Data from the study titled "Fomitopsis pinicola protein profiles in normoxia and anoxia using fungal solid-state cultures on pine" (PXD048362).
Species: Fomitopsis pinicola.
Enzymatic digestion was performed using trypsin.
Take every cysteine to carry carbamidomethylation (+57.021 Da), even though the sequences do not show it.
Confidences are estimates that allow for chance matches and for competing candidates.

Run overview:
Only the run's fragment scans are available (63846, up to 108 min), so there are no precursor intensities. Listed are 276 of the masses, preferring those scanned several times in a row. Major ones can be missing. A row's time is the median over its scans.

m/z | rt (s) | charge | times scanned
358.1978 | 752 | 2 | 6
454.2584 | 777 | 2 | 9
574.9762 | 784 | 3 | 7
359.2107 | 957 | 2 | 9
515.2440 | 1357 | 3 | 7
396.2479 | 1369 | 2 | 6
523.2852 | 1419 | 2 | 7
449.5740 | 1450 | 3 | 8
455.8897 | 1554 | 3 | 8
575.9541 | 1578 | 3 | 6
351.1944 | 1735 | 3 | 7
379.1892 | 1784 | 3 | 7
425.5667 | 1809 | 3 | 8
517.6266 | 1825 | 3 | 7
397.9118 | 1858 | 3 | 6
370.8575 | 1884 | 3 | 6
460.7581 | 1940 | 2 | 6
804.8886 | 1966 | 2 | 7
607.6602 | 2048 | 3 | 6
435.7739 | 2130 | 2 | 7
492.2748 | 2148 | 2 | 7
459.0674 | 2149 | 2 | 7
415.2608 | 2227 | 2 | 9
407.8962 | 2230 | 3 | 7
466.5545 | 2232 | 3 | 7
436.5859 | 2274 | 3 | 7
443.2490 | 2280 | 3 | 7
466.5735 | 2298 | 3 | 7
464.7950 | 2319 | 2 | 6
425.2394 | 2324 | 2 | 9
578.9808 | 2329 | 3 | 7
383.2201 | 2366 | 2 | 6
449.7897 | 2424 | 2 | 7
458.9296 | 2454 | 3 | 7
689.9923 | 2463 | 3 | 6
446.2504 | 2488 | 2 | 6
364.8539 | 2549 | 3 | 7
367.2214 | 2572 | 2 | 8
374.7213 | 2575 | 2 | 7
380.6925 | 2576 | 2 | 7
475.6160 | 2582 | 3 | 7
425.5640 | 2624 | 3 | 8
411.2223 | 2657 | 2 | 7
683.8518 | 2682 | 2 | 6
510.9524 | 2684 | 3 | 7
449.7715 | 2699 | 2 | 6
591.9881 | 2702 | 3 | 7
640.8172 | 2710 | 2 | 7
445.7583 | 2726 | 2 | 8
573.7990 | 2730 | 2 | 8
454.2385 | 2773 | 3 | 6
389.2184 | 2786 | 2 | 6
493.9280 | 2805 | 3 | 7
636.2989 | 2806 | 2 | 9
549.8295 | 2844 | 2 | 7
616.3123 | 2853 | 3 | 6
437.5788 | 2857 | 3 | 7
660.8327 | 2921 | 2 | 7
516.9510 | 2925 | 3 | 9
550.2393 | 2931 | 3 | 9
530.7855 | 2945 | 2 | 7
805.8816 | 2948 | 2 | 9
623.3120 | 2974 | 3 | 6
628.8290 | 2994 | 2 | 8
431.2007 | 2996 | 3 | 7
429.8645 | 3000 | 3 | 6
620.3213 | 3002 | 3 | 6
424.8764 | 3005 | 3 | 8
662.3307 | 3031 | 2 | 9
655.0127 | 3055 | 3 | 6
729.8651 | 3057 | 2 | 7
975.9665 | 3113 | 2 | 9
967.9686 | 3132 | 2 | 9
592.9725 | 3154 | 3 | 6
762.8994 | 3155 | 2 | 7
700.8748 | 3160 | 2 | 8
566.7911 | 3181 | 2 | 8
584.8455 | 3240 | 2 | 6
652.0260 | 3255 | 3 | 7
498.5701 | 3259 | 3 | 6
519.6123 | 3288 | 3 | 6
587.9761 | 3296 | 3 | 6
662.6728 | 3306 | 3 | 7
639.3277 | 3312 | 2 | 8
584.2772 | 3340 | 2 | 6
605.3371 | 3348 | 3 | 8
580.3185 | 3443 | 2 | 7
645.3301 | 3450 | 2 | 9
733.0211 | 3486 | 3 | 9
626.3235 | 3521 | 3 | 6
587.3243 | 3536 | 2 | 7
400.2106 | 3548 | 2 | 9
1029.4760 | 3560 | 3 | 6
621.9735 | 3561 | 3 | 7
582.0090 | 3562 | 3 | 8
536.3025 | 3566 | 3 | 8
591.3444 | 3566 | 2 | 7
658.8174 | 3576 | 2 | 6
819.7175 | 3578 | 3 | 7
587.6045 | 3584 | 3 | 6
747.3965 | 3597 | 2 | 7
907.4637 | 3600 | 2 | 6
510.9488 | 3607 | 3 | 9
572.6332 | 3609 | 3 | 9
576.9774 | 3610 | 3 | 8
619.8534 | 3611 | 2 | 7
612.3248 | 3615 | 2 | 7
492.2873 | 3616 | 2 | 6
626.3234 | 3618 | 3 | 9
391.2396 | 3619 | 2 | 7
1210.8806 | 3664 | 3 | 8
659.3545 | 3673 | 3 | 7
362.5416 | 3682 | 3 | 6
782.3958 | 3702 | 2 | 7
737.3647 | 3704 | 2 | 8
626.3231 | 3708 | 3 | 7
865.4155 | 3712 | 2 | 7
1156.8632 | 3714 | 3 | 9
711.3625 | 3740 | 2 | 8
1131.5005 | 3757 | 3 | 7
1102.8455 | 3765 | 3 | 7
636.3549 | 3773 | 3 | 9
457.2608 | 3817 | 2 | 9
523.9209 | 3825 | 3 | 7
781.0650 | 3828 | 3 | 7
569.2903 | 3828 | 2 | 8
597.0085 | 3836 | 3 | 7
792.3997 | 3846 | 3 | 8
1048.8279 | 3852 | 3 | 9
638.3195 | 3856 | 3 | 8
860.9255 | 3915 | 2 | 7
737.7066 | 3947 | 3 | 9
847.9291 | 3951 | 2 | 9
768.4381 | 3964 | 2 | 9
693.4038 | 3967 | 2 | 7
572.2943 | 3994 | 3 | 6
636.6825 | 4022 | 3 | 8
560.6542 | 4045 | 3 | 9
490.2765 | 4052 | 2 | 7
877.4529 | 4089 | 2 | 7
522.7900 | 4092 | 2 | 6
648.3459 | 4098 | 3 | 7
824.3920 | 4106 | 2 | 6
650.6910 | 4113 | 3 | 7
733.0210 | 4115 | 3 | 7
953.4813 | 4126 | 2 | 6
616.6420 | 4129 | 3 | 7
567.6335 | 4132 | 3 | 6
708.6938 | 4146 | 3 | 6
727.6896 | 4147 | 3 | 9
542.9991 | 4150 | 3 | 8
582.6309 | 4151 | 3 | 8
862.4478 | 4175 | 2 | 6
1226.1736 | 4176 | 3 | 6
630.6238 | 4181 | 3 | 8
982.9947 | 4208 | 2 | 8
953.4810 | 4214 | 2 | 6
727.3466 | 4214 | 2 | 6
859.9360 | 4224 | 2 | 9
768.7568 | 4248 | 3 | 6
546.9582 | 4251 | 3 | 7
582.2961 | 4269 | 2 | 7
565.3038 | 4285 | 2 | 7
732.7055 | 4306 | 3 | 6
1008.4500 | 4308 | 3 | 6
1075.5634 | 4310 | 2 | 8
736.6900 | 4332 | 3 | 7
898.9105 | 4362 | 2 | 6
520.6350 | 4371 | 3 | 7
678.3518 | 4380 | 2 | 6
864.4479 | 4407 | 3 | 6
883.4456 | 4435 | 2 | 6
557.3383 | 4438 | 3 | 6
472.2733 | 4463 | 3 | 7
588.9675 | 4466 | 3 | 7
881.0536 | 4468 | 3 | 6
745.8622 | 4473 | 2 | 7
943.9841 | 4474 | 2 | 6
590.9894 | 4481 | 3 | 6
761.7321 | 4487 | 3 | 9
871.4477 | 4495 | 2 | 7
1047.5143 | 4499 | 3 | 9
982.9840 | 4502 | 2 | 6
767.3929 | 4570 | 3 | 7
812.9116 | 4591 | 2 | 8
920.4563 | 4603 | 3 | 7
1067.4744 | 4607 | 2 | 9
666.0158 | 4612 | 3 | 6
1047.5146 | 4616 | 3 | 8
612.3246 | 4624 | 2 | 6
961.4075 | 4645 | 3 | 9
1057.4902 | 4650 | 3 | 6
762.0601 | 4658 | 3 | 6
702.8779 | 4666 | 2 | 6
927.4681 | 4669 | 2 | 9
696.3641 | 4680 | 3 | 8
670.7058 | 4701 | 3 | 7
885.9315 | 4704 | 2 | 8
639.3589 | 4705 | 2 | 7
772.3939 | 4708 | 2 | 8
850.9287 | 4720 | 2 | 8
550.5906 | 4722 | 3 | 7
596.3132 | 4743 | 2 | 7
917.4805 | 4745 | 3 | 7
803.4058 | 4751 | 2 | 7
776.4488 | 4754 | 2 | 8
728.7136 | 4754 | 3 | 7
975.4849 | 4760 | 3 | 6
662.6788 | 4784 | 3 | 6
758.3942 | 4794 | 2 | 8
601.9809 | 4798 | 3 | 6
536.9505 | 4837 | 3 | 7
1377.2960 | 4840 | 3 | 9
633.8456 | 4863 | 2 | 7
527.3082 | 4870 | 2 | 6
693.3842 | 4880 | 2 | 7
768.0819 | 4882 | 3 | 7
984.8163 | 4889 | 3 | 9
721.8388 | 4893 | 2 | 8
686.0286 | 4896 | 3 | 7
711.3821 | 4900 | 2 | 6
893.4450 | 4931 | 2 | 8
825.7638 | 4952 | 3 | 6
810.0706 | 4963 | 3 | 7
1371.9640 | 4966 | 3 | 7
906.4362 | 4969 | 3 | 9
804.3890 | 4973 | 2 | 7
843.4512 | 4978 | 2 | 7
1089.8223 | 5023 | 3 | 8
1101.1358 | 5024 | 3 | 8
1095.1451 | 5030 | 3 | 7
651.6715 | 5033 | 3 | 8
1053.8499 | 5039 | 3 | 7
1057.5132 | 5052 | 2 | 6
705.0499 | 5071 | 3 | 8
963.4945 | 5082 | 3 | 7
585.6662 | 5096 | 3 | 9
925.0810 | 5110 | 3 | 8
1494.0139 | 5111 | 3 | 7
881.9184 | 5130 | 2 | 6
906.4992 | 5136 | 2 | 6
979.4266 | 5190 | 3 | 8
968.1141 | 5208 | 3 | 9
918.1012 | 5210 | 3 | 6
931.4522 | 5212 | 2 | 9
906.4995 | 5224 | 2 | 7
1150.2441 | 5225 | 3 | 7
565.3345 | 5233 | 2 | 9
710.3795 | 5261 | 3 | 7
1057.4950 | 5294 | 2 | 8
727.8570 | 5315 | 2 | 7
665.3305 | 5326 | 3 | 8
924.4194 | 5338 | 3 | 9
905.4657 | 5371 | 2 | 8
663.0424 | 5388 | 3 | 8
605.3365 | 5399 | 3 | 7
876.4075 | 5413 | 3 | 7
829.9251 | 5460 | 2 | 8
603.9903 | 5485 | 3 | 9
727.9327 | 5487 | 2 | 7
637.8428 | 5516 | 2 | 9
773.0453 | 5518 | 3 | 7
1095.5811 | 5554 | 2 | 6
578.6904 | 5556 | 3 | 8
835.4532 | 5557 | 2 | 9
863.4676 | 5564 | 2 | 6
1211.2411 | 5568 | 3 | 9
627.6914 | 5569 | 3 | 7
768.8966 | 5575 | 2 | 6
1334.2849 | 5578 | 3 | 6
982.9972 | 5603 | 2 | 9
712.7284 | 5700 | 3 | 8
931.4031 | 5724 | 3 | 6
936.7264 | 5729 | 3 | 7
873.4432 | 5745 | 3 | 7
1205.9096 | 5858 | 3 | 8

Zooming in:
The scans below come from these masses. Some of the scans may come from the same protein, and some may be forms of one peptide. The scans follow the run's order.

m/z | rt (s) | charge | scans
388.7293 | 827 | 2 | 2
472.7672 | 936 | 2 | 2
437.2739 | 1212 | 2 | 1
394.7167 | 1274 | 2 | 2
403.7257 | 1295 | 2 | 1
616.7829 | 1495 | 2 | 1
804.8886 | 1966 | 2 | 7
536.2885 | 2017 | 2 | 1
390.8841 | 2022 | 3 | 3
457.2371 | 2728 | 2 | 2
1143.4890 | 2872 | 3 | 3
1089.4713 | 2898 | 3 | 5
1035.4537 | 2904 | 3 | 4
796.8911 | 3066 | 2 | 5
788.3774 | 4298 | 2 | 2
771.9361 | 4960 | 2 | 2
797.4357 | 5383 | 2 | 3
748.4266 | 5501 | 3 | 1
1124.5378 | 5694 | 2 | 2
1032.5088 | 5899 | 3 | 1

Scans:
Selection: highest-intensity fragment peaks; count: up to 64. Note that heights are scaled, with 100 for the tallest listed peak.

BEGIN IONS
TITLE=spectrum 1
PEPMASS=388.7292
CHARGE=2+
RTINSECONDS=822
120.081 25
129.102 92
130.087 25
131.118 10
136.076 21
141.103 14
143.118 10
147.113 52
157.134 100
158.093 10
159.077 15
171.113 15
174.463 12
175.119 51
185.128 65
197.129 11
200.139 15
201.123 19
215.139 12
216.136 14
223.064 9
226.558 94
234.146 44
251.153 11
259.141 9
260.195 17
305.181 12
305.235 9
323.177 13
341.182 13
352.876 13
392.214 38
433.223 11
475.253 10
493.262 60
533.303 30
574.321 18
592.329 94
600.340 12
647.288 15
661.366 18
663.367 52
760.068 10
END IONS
Proposed sequence: LAVTSASK
Posterior probability: 0.99
Protein: SMP-30/Gluconolactonase/LRE-like region domain-containing protein (FOMPIDRAFT_1133117, S8DNY4, Fomitopsis schrenkii)
Assignments:
147.11  y1
234.15  y2
305.18  y3
392.21  y4
493.26  y5
592.33  y6
663.37  y7
185.13  b2
129.10  y1-H2O
130.09  y1-NH3
216.14  y2-H2O
475.25  y5-H2O
574.32  y6-H2O
157.13  a2
143.12  int. AV-CO
159.08  int. SA
171.11  int. AV
201.12  int. VT

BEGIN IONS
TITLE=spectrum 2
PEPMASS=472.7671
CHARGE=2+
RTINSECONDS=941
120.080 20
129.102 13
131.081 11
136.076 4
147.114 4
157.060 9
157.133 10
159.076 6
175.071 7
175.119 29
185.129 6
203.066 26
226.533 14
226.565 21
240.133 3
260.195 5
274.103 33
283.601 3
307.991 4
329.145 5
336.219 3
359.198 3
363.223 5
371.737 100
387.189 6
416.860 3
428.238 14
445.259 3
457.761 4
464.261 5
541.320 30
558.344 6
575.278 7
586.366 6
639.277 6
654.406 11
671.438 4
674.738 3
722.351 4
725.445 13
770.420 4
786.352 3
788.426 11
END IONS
Proposed sequence: SDALLNRR
Posterior probability: 0.99
Protein: SMP-30/Gluconolactonase/LRE-like region domain-containing protein (FOMPIDRAFT_1133117, S8DNY4, Fomitopsis schrenkii)
Assignments:
175.12  y1
445.26  y3
558.34  y4
671.44  y5
336.22  y5^2
371.74  y6^2
203.07  b2
274.10  b3
387.19  b4
770.42  b7
428.24  y3-NH3
541.32  y4-NH3
654.41  y5-NH3
725.45  y6-NH3
363.22  y6-NH3^2
175.07  a2
464.26  precursor-NH3^2
157.13  int. AL-CO
185.13  int. AL

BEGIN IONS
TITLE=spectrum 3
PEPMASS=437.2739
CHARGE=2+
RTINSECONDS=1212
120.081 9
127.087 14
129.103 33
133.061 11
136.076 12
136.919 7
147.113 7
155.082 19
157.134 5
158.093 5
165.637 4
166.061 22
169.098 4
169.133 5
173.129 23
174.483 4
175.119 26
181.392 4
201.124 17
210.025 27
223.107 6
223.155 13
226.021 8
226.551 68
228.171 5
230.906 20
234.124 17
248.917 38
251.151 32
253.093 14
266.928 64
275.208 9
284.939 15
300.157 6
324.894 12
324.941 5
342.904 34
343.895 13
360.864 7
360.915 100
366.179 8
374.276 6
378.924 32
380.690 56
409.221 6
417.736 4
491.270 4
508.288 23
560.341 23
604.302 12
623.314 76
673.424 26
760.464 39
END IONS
Proposed sequence: LSLGEVKK
Posterior probability: 0.90
Protein: SMP-30/Gluconolactonase/LRE-like region domain-containing protein (FOMPIDRAFT_1133117, S8DNY4, Fomitopsis schrenkii)
Assignments:
147.11  y1
275.21  y2
374.28  y3
560.34  y5
673.42  y6
760.46  y7
201.12  b2
129.10  y1-H2O
173.13  a2

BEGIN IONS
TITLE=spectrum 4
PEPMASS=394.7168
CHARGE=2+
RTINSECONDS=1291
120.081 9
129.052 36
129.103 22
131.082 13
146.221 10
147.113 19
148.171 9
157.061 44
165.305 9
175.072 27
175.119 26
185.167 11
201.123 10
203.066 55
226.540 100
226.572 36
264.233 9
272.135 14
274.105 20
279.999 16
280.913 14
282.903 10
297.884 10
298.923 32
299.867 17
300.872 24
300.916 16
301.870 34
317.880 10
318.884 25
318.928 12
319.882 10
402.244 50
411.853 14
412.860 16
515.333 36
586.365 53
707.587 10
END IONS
Against scan 2, the neutral mass is about 156.10 Da lighter. The peaks in common include that scan's b2, b3 and y1. Moved by the same mass: that scan's y4 to 402.24 (y3 here), y5 to 515.33 (y4 here).
Proposed sequence: SDALLNR
Posterior probability: 0.90
Protein: SMP-30/Gluconolactonase/LRE-like region domain-containing protein (FOMPIDRAFT_1133117, S8DNY4, Fomitopsis schrenkii)
Assignments:
175.12  y1
402.24  y3
515.33  y4
586.37  y5
203.07  b2
274.11  b3
272.14  y2-NH3
175.07  a2

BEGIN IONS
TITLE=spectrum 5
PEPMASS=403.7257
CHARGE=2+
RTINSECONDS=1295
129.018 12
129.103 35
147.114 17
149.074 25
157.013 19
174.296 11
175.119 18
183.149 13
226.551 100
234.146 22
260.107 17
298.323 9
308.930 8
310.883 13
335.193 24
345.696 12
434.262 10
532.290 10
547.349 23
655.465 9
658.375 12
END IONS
Proposed sequence: MQLVTSK
Posterior probability: 0.99
Protein: D-serine dehydratase (FOMPIDRAFT_1028122, S8EGY6, Fomitopsis schrenkii)
Assignments:
147.11  y1
234.15  y2
335.19  y3
434.26  y4
547.35  y5
260.11  b2
129.10  y1-H2O
658.38  y6-NH3

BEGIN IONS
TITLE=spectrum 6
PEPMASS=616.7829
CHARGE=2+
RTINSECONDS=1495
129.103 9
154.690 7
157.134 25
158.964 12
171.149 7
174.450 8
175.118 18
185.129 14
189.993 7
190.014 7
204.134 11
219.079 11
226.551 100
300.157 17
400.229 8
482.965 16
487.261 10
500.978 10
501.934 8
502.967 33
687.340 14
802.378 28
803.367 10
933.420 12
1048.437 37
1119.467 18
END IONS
Proposed sequence: LADMDAESGPAR
Posterior probability: 0.99
Protein: ABC transporter domain-containing protein (FOMPIDRAFT_1037646, S8DZW0, Fomitopsis schrenkii)
Assignments:
175.12  y1
400.23  y4
487.26  y5
687.34  y7
802.38  y8
933.42  y9
1048.44  y10
1119.47  y11
185.13  b2
300.16  b3
157.13  a2

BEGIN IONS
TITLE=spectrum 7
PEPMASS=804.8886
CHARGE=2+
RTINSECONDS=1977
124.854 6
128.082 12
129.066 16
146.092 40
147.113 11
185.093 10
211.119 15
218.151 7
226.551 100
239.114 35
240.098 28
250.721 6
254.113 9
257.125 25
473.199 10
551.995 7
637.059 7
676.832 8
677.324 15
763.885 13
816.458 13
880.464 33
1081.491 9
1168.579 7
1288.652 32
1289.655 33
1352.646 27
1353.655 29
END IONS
Proposed sequence: QQPSSSNPYAAM[Oxidation]LAK
Posterior probability: 0.90
Protein: Major royal jelly protein (FOMPIDRAFT_126914, S8DV87, Fomitopsis schrenkii)
Assignments:
147.11  y1
218.15  y2
880.46  y8
1168.58  y11
1352.65  y13
676.83  y13^2
257.13  b2
1288.65  y13-CH4SO
239.11  b2-H2O
240.10  b2-NH3
473.20  int. PSSSN
1289.66  y13-CH4SO M+1
1353.66  y13 M+1

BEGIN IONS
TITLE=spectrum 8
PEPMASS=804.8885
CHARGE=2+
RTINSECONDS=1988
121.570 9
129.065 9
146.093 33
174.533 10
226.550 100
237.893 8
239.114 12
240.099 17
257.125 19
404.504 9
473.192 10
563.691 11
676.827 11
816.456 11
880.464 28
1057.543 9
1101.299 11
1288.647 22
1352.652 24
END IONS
Same precursor as scan 7 and at about the same time. Shared peaks include scan 7's b2, y8, y13 and y13^2.
Proposed sequence: QQPSSSNPYAAM[Oxidation]LAK
Posterior probability: 0.60
Protein: Major royal jelly protein (FOMPIDRAFT_126914, S8DV87, Fomitopsis schrenkii), if the peptide is right
Assignments:
880.46  y8
1352.65  y13
676.83  y13^2
257.13  b2
816.46  y8-CH4SO
1288.65  y13-CH4SO
239.11  b2-H2O
240.10  b2-NH3

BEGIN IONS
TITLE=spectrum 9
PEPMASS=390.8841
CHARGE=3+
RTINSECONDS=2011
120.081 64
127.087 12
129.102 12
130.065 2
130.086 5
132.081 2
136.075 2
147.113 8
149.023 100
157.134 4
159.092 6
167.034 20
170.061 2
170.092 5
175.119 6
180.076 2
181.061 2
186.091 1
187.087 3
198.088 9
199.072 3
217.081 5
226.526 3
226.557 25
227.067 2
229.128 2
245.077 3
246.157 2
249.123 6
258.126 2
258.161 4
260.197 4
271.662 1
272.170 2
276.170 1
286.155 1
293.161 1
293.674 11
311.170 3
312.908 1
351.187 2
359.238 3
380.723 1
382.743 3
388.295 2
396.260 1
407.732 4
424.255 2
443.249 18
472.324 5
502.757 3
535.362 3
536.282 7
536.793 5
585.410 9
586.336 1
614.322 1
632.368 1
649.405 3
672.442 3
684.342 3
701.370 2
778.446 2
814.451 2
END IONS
Proposed sequence: VWALDTGRPR
Posterior probability: 0.99
Protein: Major royal jelly protein (FOMPIDRAFT_126914, S8DV87, Fomitopsis schrenkii)
Assignments:
175.12  y1
272.17  y2
586.34  y5
293.67  y5^2
701.37  y6
351.19  y6^2
814.45  y7
407.73  y7^2
443.25  y8^2
536.28  y9^2
286.16  b2
684.34  y6-NH3
258.16  a2
159.09  imm W

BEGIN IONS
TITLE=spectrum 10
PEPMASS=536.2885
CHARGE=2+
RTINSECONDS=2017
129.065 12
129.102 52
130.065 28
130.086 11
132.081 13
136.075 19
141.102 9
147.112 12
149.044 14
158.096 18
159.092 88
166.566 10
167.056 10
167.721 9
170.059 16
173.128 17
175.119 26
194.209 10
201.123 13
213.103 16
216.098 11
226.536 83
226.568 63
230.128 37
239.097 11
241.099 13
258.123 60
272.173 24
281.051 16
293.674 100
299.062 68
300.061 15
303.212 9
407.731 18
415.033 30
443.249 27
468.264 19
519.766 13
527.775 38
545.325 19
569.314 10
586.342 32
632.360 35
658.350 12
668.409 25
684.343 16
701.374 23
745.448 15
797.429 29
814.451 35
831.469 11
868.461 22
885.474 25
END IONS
Relative to scan 9, this peptide measures about 99.07 Da lighter. The peaks in common include that scan's y1, y2, y5, y5^2, y6, y7, y7^2 and y8^2.
Proposed sequence: WALDTGRPR
Posterior probability: 0.99
Protein: Major royal jelly protein (FOMPIDRAFT_126914, S8DV87, Fomitopsis schrenkii)
Assignments:
175.12  y1
272.17  y2
586.34  y5
293.67  y5^2
701.37  y6
814.45  y7
407.73  y7^2
443.25  y8^2
258.12  b2
468.26  y4-NH3
569.31  y5-NH3
684.34  y6-NH3
797.43  y7-NH3
868.46  y8-NH3
230.13  a2
527.78  precursor-NH3^2
159.09  imm W

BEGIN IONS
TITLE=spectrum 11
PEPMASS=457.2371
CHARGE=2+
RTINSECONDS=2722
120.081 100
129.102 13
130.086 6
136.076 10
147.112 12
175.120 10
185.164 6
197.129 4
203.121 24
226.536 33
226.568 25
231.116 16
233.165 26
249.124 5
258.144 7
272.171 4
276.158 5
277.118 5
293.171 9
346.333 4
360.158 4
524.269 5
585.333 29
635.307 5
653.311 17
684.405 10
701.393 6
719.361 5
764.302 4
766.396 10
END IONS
Proposed sequence: FLETFEK
Posterior probability: 0.99
Protein: D-serine dehydratase (FOMPIDRAFT_1028122, S8EGY6, Fomitopsis schrenkii)
Assignments:
147.11  y1
276.16  y2
524.27  y4
653.31  y5
766.40  y6
129.10  y1-H2O
130.09  y1-NH3
258.14  y2-H2O
635.31  y5-H2O
233.17  a2
249.12  int. TF
277.12  int. FE
120.08  imm F

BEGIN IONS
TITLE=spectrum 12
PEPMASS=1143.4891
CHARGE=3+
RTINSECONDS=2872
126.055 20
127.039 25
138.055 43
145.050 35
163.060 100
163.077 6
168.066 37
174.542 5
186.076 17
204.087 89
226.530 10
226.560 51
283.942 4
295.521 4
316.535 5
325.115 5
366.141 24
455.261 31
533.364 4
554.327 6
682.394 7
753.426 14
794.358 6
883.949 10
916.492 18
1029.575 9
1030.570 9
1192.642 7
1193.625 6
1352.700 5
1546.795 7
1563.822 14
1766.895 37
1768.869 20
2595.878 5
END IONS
Proposed sequence: VN[Glycan:HexNAc2Hex9]GTYLYAQVPGGPK
Posterior probability: 0.90
Protein: Major royal jelly protein (FOMPIDRAFT_126914, S8DV87, Fomitopsis schrenkii)
Assignments:
455.26  y5
554.33  y6
682.39  y7
753.43  y8
916.49  y9
1029.58  y10
1192.64  y11
138.06  oxonium HexNAc fragment
168.07  oxonium HexNAc-2H2O
186.08  oxonium HexNAc-H2O
204.09  oxonium HexNAc
366.14  oxonium HexHexNAc
883.95  Y1^2
1563.82  Y0
1766.90  Y1
1030.57  y10 M+1

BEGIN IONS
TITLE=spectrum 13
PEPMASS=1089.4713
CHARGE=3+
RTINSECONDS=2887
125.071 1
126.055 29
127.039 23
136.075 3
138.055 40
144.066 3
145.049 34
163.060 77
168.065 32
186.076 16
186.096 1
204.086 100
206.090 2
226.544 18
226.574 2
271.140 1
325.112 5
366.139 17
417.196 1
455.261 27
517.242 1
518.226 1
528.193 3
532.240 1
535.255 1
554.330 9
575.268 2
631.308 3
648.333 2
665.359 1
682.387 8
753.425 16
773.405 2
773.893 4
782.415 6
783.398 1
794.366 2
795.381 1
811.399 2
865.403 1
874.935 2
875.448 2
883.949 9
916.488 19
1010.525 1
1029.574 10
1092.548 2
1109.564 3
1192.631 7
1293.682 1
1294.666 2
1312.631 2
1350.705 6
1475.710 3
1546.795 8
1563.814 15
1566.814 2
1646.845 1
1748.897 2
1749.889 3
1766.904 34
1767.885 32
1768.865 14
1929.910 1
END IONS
Proposed sequence: VN[Glycan:HexNAc2Hex8]GTYLYAQVPGGPK
Posterior probability: 0.90
Protein: Major royal jelly protein (FOMPIDRAFT_126914, S8DV87, Fomitopsis schrenkii)
Assignments:
455.26  y5
554.33  y6
682.39  y7
753.43  y8
916.49  y9
1029.57  y10
1192.63  y11
1293.68  y12
1350.71  y13
271.14  b3
535.26  b5
648.33  b6
811.40  b7
1109.56  b10
665.36  y7-NH3
517.24  b5-H2O
518.23  b5-NH3
631.31  b6-NH3
794.37  b7-NH3
865.40  b8-NH3
783.40  a7
138.06  oxonium HexNAc fragment
144.07  oxonium HexNAc fragment
168.07  oxonium HexNAc-2H2O
186.08  oxonium HexNAc-H2O
204.09  oxonium HexNAc
366.14  oxonium HexHexNAc
528.19  oxonium Hex2HexNAc
782.42  Y0^2
883.95  Y1^2
1563.81  Y0
1766.90  Y1
136.08  imm Y

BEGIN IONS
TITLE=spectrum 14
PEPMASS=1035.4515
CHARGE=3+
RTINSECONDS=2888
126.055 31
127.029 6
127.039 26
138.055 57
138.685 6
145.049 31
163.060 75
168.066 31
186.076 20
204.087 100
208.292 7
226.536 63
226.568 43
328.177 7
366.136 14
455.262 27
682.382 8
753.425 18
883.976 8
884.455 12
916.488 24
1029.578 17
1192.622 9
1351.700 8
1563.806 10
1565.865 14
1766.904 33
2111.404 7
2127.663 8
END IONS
Proposed sequence: VN[Glycan:HexNAc2Hex7]GTYLYAQVPGGPK
Posterior probability: 0.90
Protein: Major royal jelly protein (FOMPIDRAFT_126914, S8DV87, Fomitopsis schrenkii)
Assignments:
455.26  y5
682.38  y7
753.43  y8
916.49  y9
1029.58  y10
1192.62  y11
138.06  oxonium HexNAc fragment
168.07  oxonium HexNAc-2H2O
186.08  oxonium HexNAc-H2O
204.09  oxonium HexNAc
366.14  oxonium HexHexNAc
1563.81  Y0
1766.90  Y1

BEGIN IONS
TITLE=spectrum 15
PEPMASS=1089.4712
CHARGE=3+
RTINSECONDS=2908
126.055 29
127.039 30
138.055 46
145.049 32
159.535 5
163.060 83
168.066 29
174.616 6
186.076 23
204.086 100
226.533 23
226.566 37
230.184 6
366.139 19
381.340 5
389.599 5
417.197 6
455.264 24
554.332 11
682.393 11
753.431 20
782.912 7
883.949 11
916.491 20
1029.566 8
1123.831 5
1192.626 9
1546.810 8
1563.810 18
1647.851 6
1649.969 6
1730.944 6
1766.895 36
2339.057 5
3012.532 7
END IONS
Proposed sequence: VN[Glycan:HexNAc2Hex8]GTYLYAQVPGGPK
Posterior probability: 0.90
Protein: Major royal jelly protein (FOMPIDRAFT_126914, S8DV87, Fomitopsis schrenkii)
Assignments:
455.26  y5
554.33  y6
682.39  y7
753.43  y8
916.49  y9
1029.57  y10
1192.63  y11
138.06  oxonium HexNAc fragment
168.07  oxonium HexNAc-2H2O
186.08  oxonium HexNAc-H2O
204.09  oxonium HexNAc
366.14  oxonium HexHexNAc
883.95  Y1^2
1563.81  Y0
1766.90  Y1

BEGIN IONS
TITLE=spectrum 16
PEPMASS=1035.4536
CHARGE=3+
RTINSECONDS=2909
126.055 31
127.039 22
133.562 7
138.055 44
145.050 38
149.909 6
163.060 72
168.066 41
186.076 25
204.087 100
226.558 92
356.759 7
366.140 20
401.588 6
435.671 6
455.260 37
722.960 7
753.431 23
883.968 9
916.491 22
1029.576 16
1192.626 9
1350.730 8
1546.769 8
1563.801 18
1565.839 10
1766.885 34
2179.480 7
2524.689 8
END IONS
Proposed sequence: VN[Glycan:HexNAc2Hex7]GTYLYAQVPGGPK
Posterior probability: 0.90
Protein: Major royal jelly protein (FOMPIDRAFT_126914, S8DV87, Fomitopsis schrenkii)
Assignments:
455.26  y5
753.43  y8
916.49  y9
1029.58  y10
1192.63  y11
1350.73  y13
138.06  oxonium HexNAc fragment
168.07  oxonium HexNAc-2H2O
186.08  oxonium HexNAc-H2O
204.09  oxonium HexNAc
366.14  oxonium HexHexNAc
883.97  Y1^2
1563.80  Y0
1766.89  Y1

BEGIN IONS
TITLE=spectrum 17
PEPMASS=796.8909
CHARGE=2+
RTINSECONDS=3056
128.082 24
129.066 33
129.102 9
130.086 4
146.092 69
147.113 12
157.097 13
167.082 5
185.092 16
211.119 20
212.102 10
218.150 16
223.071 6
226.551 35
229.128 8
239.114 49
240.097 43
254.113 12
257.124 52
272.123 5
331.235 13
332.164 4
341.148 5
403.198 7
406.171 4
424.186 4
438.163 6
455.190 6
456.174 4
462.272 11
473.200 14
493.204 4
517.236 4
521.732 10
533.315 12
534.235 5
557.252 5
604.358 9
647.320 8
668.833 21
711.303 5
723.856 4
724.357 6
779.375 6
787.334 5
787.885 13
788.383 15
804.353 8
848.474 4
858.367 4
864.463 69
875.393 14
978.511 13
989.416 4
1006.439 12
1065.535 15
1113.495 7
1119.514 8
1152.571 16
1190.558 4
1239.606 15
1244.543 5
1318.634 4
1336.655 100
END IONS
Relative to scan 7, the neutral mass is about 16.00 Da lighter. The peaks in common include that scan's b2, y1 and y2. Shifted by that mass, divided by the ion's charge: that scan's y8 to 864.46, y11 to 1152.57, y13 to 1336.66, y13^2 to 668.83.
Proposed sequence: QQPSSSNPYAAMLAK
Posterior probability: 0.99
Protein: Major royal jelly protein (FOMPIDRAFT_126914, S8DV87, Fomitopsis schrenkii)
Assignments:
147.11  y1
218.15  y2
331.24  y3
462.27  y4
533.32  y5
604.36  y6
864.46  y8
978.51  y9
1065.54  y10
1152.57  y11
1239.61  y12
1336.66  y13
668.83  y13^2
257.12  b2
129.10  y1-H2O
130.09  y1-NH3
1318.63  y13-H2O
723.86  y14-H2O^2
724.36  y14-NH3^2
239.11  b2-H2O
240.10  b2-NH3
424.19  b4-NH3
711.30  b7-H2O
1113.50  b11-H2O
1244.54  b12-H2O
229.13  a2
787.89  precursor-H2O^2
788.38  precursor-NH3^2
157.10  int. PS-CO
167.08  int. PS-H2O
185.09  int. PS
212.10  int. NP
254.11  int. PSS-H2O
272.12  int. PSS
403.20  int. PYAA
473.20  int. PSSSN
534.24  int. PYAAM
647.32  int. PYAAML

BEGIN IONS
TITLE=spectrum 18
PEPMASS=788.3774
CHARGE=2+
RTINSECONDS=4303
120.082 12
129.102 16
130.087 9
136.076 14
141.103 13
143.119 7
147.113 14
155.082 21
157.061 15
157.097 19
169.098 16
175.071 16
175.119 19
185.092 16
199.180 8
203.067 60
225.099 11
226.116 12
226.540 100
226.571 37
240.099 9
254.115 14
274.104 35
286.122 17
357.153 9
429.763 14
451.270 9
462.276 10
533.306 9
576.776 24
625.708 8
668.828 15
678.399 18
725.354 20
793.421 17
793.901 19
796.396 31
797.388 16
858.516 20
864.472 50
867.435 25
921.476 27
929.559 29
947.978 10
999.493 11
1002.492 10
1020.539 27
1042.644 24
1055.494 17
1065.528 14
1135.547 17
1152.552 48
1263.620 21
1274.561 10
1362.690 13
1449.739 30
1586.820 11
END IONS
Compared with scan 17, the neutral mass is about 17.03 Da lighter. Shared peaks include that scan's y1, y4, y5, y8, y10, y11 and y13^2. Shifted by that mass: scan 17's b2 to 240.10.
Proposed sequence: [Gln->pyro-Glu]-QQPSSSNPYAAMLAK
Posterior probability: 0.99
Protein: Major royal jelly protein (FOMPIDRAFT_126914, S8DV87, Fomitopsis schrenkii)
Assignments:
147.11  y1
462.28  y4
533.31  y5
864.47  y8
1065.53  y10
1152.55  y11
668.83  y13^2
240.10  b2
129.10  y1-H2O
130.09  y1-NH3
1135.55  y11-NH3
136.08  imm Y
Probably mixed in: APVAVVHLAALPAPGMAASSTQFR, 3+, precursor 788.10. Ions: b2 169.10, y1 175.12, y6 725.35, y7 796.40, b9 858.52, y8 867.44, b10 929.56, b11 1042.64, y10 1055.49

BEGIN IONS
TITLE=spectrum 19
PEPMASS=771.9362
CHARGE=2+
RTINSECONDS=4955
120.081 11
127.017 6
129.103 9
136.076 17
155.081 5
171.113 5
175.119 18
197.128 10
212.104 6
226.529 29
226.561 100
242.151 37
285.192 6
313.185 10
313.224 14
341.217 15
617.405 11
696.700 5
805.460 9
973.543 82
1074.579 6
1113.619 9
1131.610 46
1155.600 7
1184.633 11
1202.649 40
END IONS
Proposed sequence: AGLVAGTPAFQELLR
Posterior probability: 0.99
Protein: D-serine dehydratase (FOMPIDRAFT_1028122, S8EGY6, Fomitopsis schrenkii)
Assignments:
175.12  y1
805.46  y6
973.54  y8
1074.58  y9
1131.61  y10
1202.65  y11
242.15  b3
341.22  b4
1113.62  y10-H2O
1184.63  y11-H2O
313.22  a4
171.11  int. GL
120.08  imm F

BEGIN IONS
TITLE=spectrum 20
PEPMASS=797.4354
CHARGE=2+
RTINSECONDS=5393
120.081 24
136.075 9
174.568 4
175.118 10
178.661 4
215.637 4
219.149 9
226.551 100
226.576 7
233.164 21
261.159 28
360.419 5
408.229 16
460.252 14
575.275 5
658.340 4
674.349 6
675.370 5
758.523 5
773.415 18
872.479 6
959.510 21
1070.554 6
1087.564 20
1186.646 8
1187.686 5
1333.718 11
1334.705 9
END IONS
Proposed sequence: FIFVQSVVVDGLDR
Posterior probability: 0.99
Protein: Major royal jelly protein (FOMPIDRAFT_126914, S8DV87, Fomitopsis schrenkii)
Assignments:
175.12  y1
460.25  y4
575.28  y5
674.35  y6
773.42  y7
872.48  y8
959.51  y9
1087.56  y10
1186.65  y11
1333.72  y12
261.16  b2
408.23  b3
1070.55  y10-NH3
233.16  a2
120.08  imm F

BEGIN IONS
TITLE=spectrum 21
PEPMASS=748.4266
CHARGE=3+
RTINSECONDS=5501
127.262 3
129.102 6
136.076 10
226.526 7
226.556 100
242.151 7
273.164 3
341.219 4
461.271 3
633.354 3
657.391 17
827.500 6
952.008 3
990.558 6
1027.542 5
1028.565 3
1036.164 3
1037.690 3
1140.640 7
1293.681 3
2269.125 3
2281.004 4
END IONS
Proposed sequence: AGLVADGTVKDILYGLPVSLNK
Posterior probability: 0.90
Protein: D-serine dehydratase (FOMPIDRAFT_1028122, S8EGY6, Fomitopsis schrenkii)
Assignments:
461.27  y4
657.39  y6
827.50  y8
990.56  y9
242.15  b3
341.22  b4
1027.54  b11
1140.64  b12
129.10  y1-H2O
136.08  imm Y

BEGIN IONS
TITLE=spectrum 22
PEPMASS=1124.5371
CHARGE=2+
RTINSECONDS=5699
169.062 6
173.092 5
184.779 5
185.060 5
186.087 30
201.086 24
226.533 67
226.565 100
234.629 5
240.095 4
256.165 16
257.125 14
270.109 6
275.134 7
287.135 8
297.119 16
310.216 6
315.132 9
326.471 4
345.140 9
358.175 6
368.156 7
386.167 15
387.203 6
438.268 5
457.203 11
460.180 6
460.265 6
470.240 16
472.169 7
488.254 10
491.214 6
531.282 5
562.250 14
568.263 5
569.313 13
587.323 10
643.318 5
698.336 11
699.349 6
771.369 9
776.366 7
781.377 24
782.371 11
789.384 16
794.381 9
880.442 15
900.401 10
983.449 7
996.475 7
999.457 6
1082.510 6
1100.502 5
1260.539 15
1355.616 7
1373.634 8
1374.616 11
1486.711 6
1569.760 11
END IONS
Proposed sequence: VGVMTVSDPGDSDLLTVAEGQAS
Posterior probability: 0.90
Protein: Ribosomal protein eL8/eL30/eS12/Gadd45 domain-containing protein (FOMPIDRAFT_1162233, S8E8F3, Fomitopsis schrenkii)
Assignments:
491.21  y5
562.25  y6
256.17  b3
387.20  b4
488.25  b5
587.32  b6
789.38  b8
1260.54  b13
1373.63  b14
1486.71  b15
287.14  y3-H2O
345.14  y4-NH3
470.24  b5-H2O
569.31  b6-H2O
771.37  b8-H2O
1355.62  b14-H2O
1569.76  b16-H2O
257.13  int. GQA
270.11  int. DPG
297.12  int. EGQ-H2O
315.13  int. EGQ
386.17  int. AEGQ
472.17  int. PGDSD

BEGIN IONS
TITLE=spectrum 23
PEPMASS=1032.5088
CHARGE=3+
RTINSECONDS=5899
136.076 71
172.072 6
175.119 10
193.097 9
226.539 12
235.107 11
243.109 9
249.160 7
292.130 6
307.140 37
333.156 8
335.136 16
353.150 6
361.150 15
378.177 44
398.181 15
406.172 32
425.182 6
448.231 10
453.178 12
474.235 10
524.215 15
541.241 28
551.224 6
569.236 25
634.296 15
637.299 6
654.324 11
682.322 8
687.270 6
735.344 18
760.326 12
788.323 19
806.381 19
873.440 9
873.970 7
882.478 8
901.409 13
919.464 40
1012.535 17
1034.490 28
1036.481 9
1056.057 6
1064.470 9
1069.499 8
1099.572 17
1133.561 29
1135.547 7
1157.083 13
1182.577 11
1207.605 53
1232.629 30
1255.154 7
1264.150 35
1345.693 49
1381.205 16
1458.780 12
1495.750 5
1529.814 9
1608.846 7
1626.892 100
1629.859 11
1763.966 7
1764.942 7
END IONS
Proposed sequence: GGGYAYITDSSPYHPALIVVDLATGESWR
Posterior probability: 0.99
Protein: Major royal jelly protein (FOMPIDRAFT_126914, S8DV87, Fomitopsis schrenkii)
Assignments:
175.12  y1
448.23  y3
634.30  y5
735.34  y6
806.38  y7
919.46  y8
1034.49  y9
1133.56  y10
1232.63  y11
1626.89  y15
882.48  y16^2
1012.54  y18^2
1056.06  y19^2
1099.57  y20^2
1157.08  y21^2
1207.61  y22^2
1264.15  y23^2
1381.21  y25^2
172.07  b3
335.14  b4
406.17  b5
569.24  b6
682.32  b7
873.97  y16-NH3^2
551.22  b6-H2O
307.14  a4
378.18  a5
541.24  a6
654.32  a7
235.11  int. YA
292.13  int. GYA
398.18  int. PYH
136.08  imm Y

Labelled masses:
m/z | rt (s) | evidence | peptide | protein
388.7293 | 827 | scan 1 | LAVTSASK | SMP-30/Gluconolactonase/LRE-like region domain-containing protein (S8DNY4)
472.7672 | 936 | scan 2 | SDALLNRR | SMP-30/Gluconolactonase/LRE-like region domain-containing protein (S8DNY4)
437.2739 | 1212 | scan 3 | LSLGEVKK | SMP-30/Gluconolactonase/LRE-like region domain-containing protein (S8DNY4)
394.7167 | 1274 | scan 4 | SDALLNR | SMP-30/Gluconolactonase/LRE-like region domain-containing protein (S8DNY4)
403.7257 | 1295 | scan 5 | MQLVTSK | D-serine dehydratase (S8EGY6)
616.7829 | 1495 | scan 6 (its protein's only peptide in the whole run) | LADMDAESGPAR | ABC transporter domain-containing protein (S8DZW0) (rests on one peptide)
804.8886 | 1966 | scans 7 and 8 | QQPSSSNPYAAM[Oxidation]LAK | Major royal jelly protein (S8DV87)
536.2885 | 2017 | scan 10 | WALDTGRPR | Major royal jelly protein (S8DV87)
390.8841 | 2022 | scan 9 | VWALDTGRPR | Major royal jelly protein (S8DV87)
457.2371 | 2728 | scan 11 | FLETFEK | D-serine dehydratase (S8EGY6)
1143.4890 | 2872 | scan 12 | VN[Glycan:HexNAc2Hex9]GTYLYAQVPGGPK | Major royal jelly protein (S8DV87)
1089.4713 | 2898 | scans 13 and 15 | VN[Glycan:HexNAc2Hex8]GTYLYAQVPGGPK | Major royal jelly protein (S8DV87)
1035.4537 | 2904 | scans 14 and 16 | VN[Glycan:HexNAc2Hex7]GTYLYAQVPGGPK | Major royal jelly protein (S8DV87)
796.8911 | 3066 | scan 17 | QQPSSSNPYAAMLAK | Major royal jelly protein (S8DV87)
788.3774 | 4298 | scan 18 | [Gln->pyro-Glu]-QQPSSSNPYAAMLAK | Major royal jelly protein (S8DV87)
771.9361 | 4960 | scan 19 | AGLVAGTPAFQELLR | D-serine dehydratase (S8EGY6)
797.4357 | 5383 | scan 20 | FIFVQSVVVDGLDR | Major royal jelly protein (S8DV87)
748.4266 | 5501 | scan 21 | AGLVADGTVKDILYGLPVSLNK | D-serine dehydratase (S8EGY6)
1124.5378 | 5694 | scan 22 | VGVMTVSDPGDSDLLTVAEGQAS | Ribosomal protein eL8/eL30/eS12/Gadd45 domain-containing protein (S8E8F3)
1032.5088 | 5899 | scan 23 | GGGYAYITDSSPYHPALIVVDLATGESWR | Major royal jelly protein (S8DV87)

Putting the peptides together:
- Scans 1, 2, 3 and 4: 4 peptides of SMP-30/Gluconolactonase/LRE-like region domain-containing protein (FOMPIDRAFT_1133117, S8DNY4, Fomitopsis schrenkii). These scans cover residues 139-154 and 323-330 of its 412 residues.
- Scans 5, 11, 19 and 21: 4 peptides of D-serine dehydratase (FOMPIDRAFT_1028122, S8EGY6, Fomitopsis schrenkii). These scans cover residues 80-86, 106-127, 157-163 and 184-198 of its 437 residues.
- Scans 7, 9, 10, 12, 13, 14, 15, 16, 17, 18, 20 and 23: 6 peptides of Major royal jelly protein (FOMPIDRAFT_126914, S8DV87, Fomitopsis schrenkii). These scans cover residues 147-185, 221-249 and 323-337 of its 445 residues. Scan 8 may belong here too.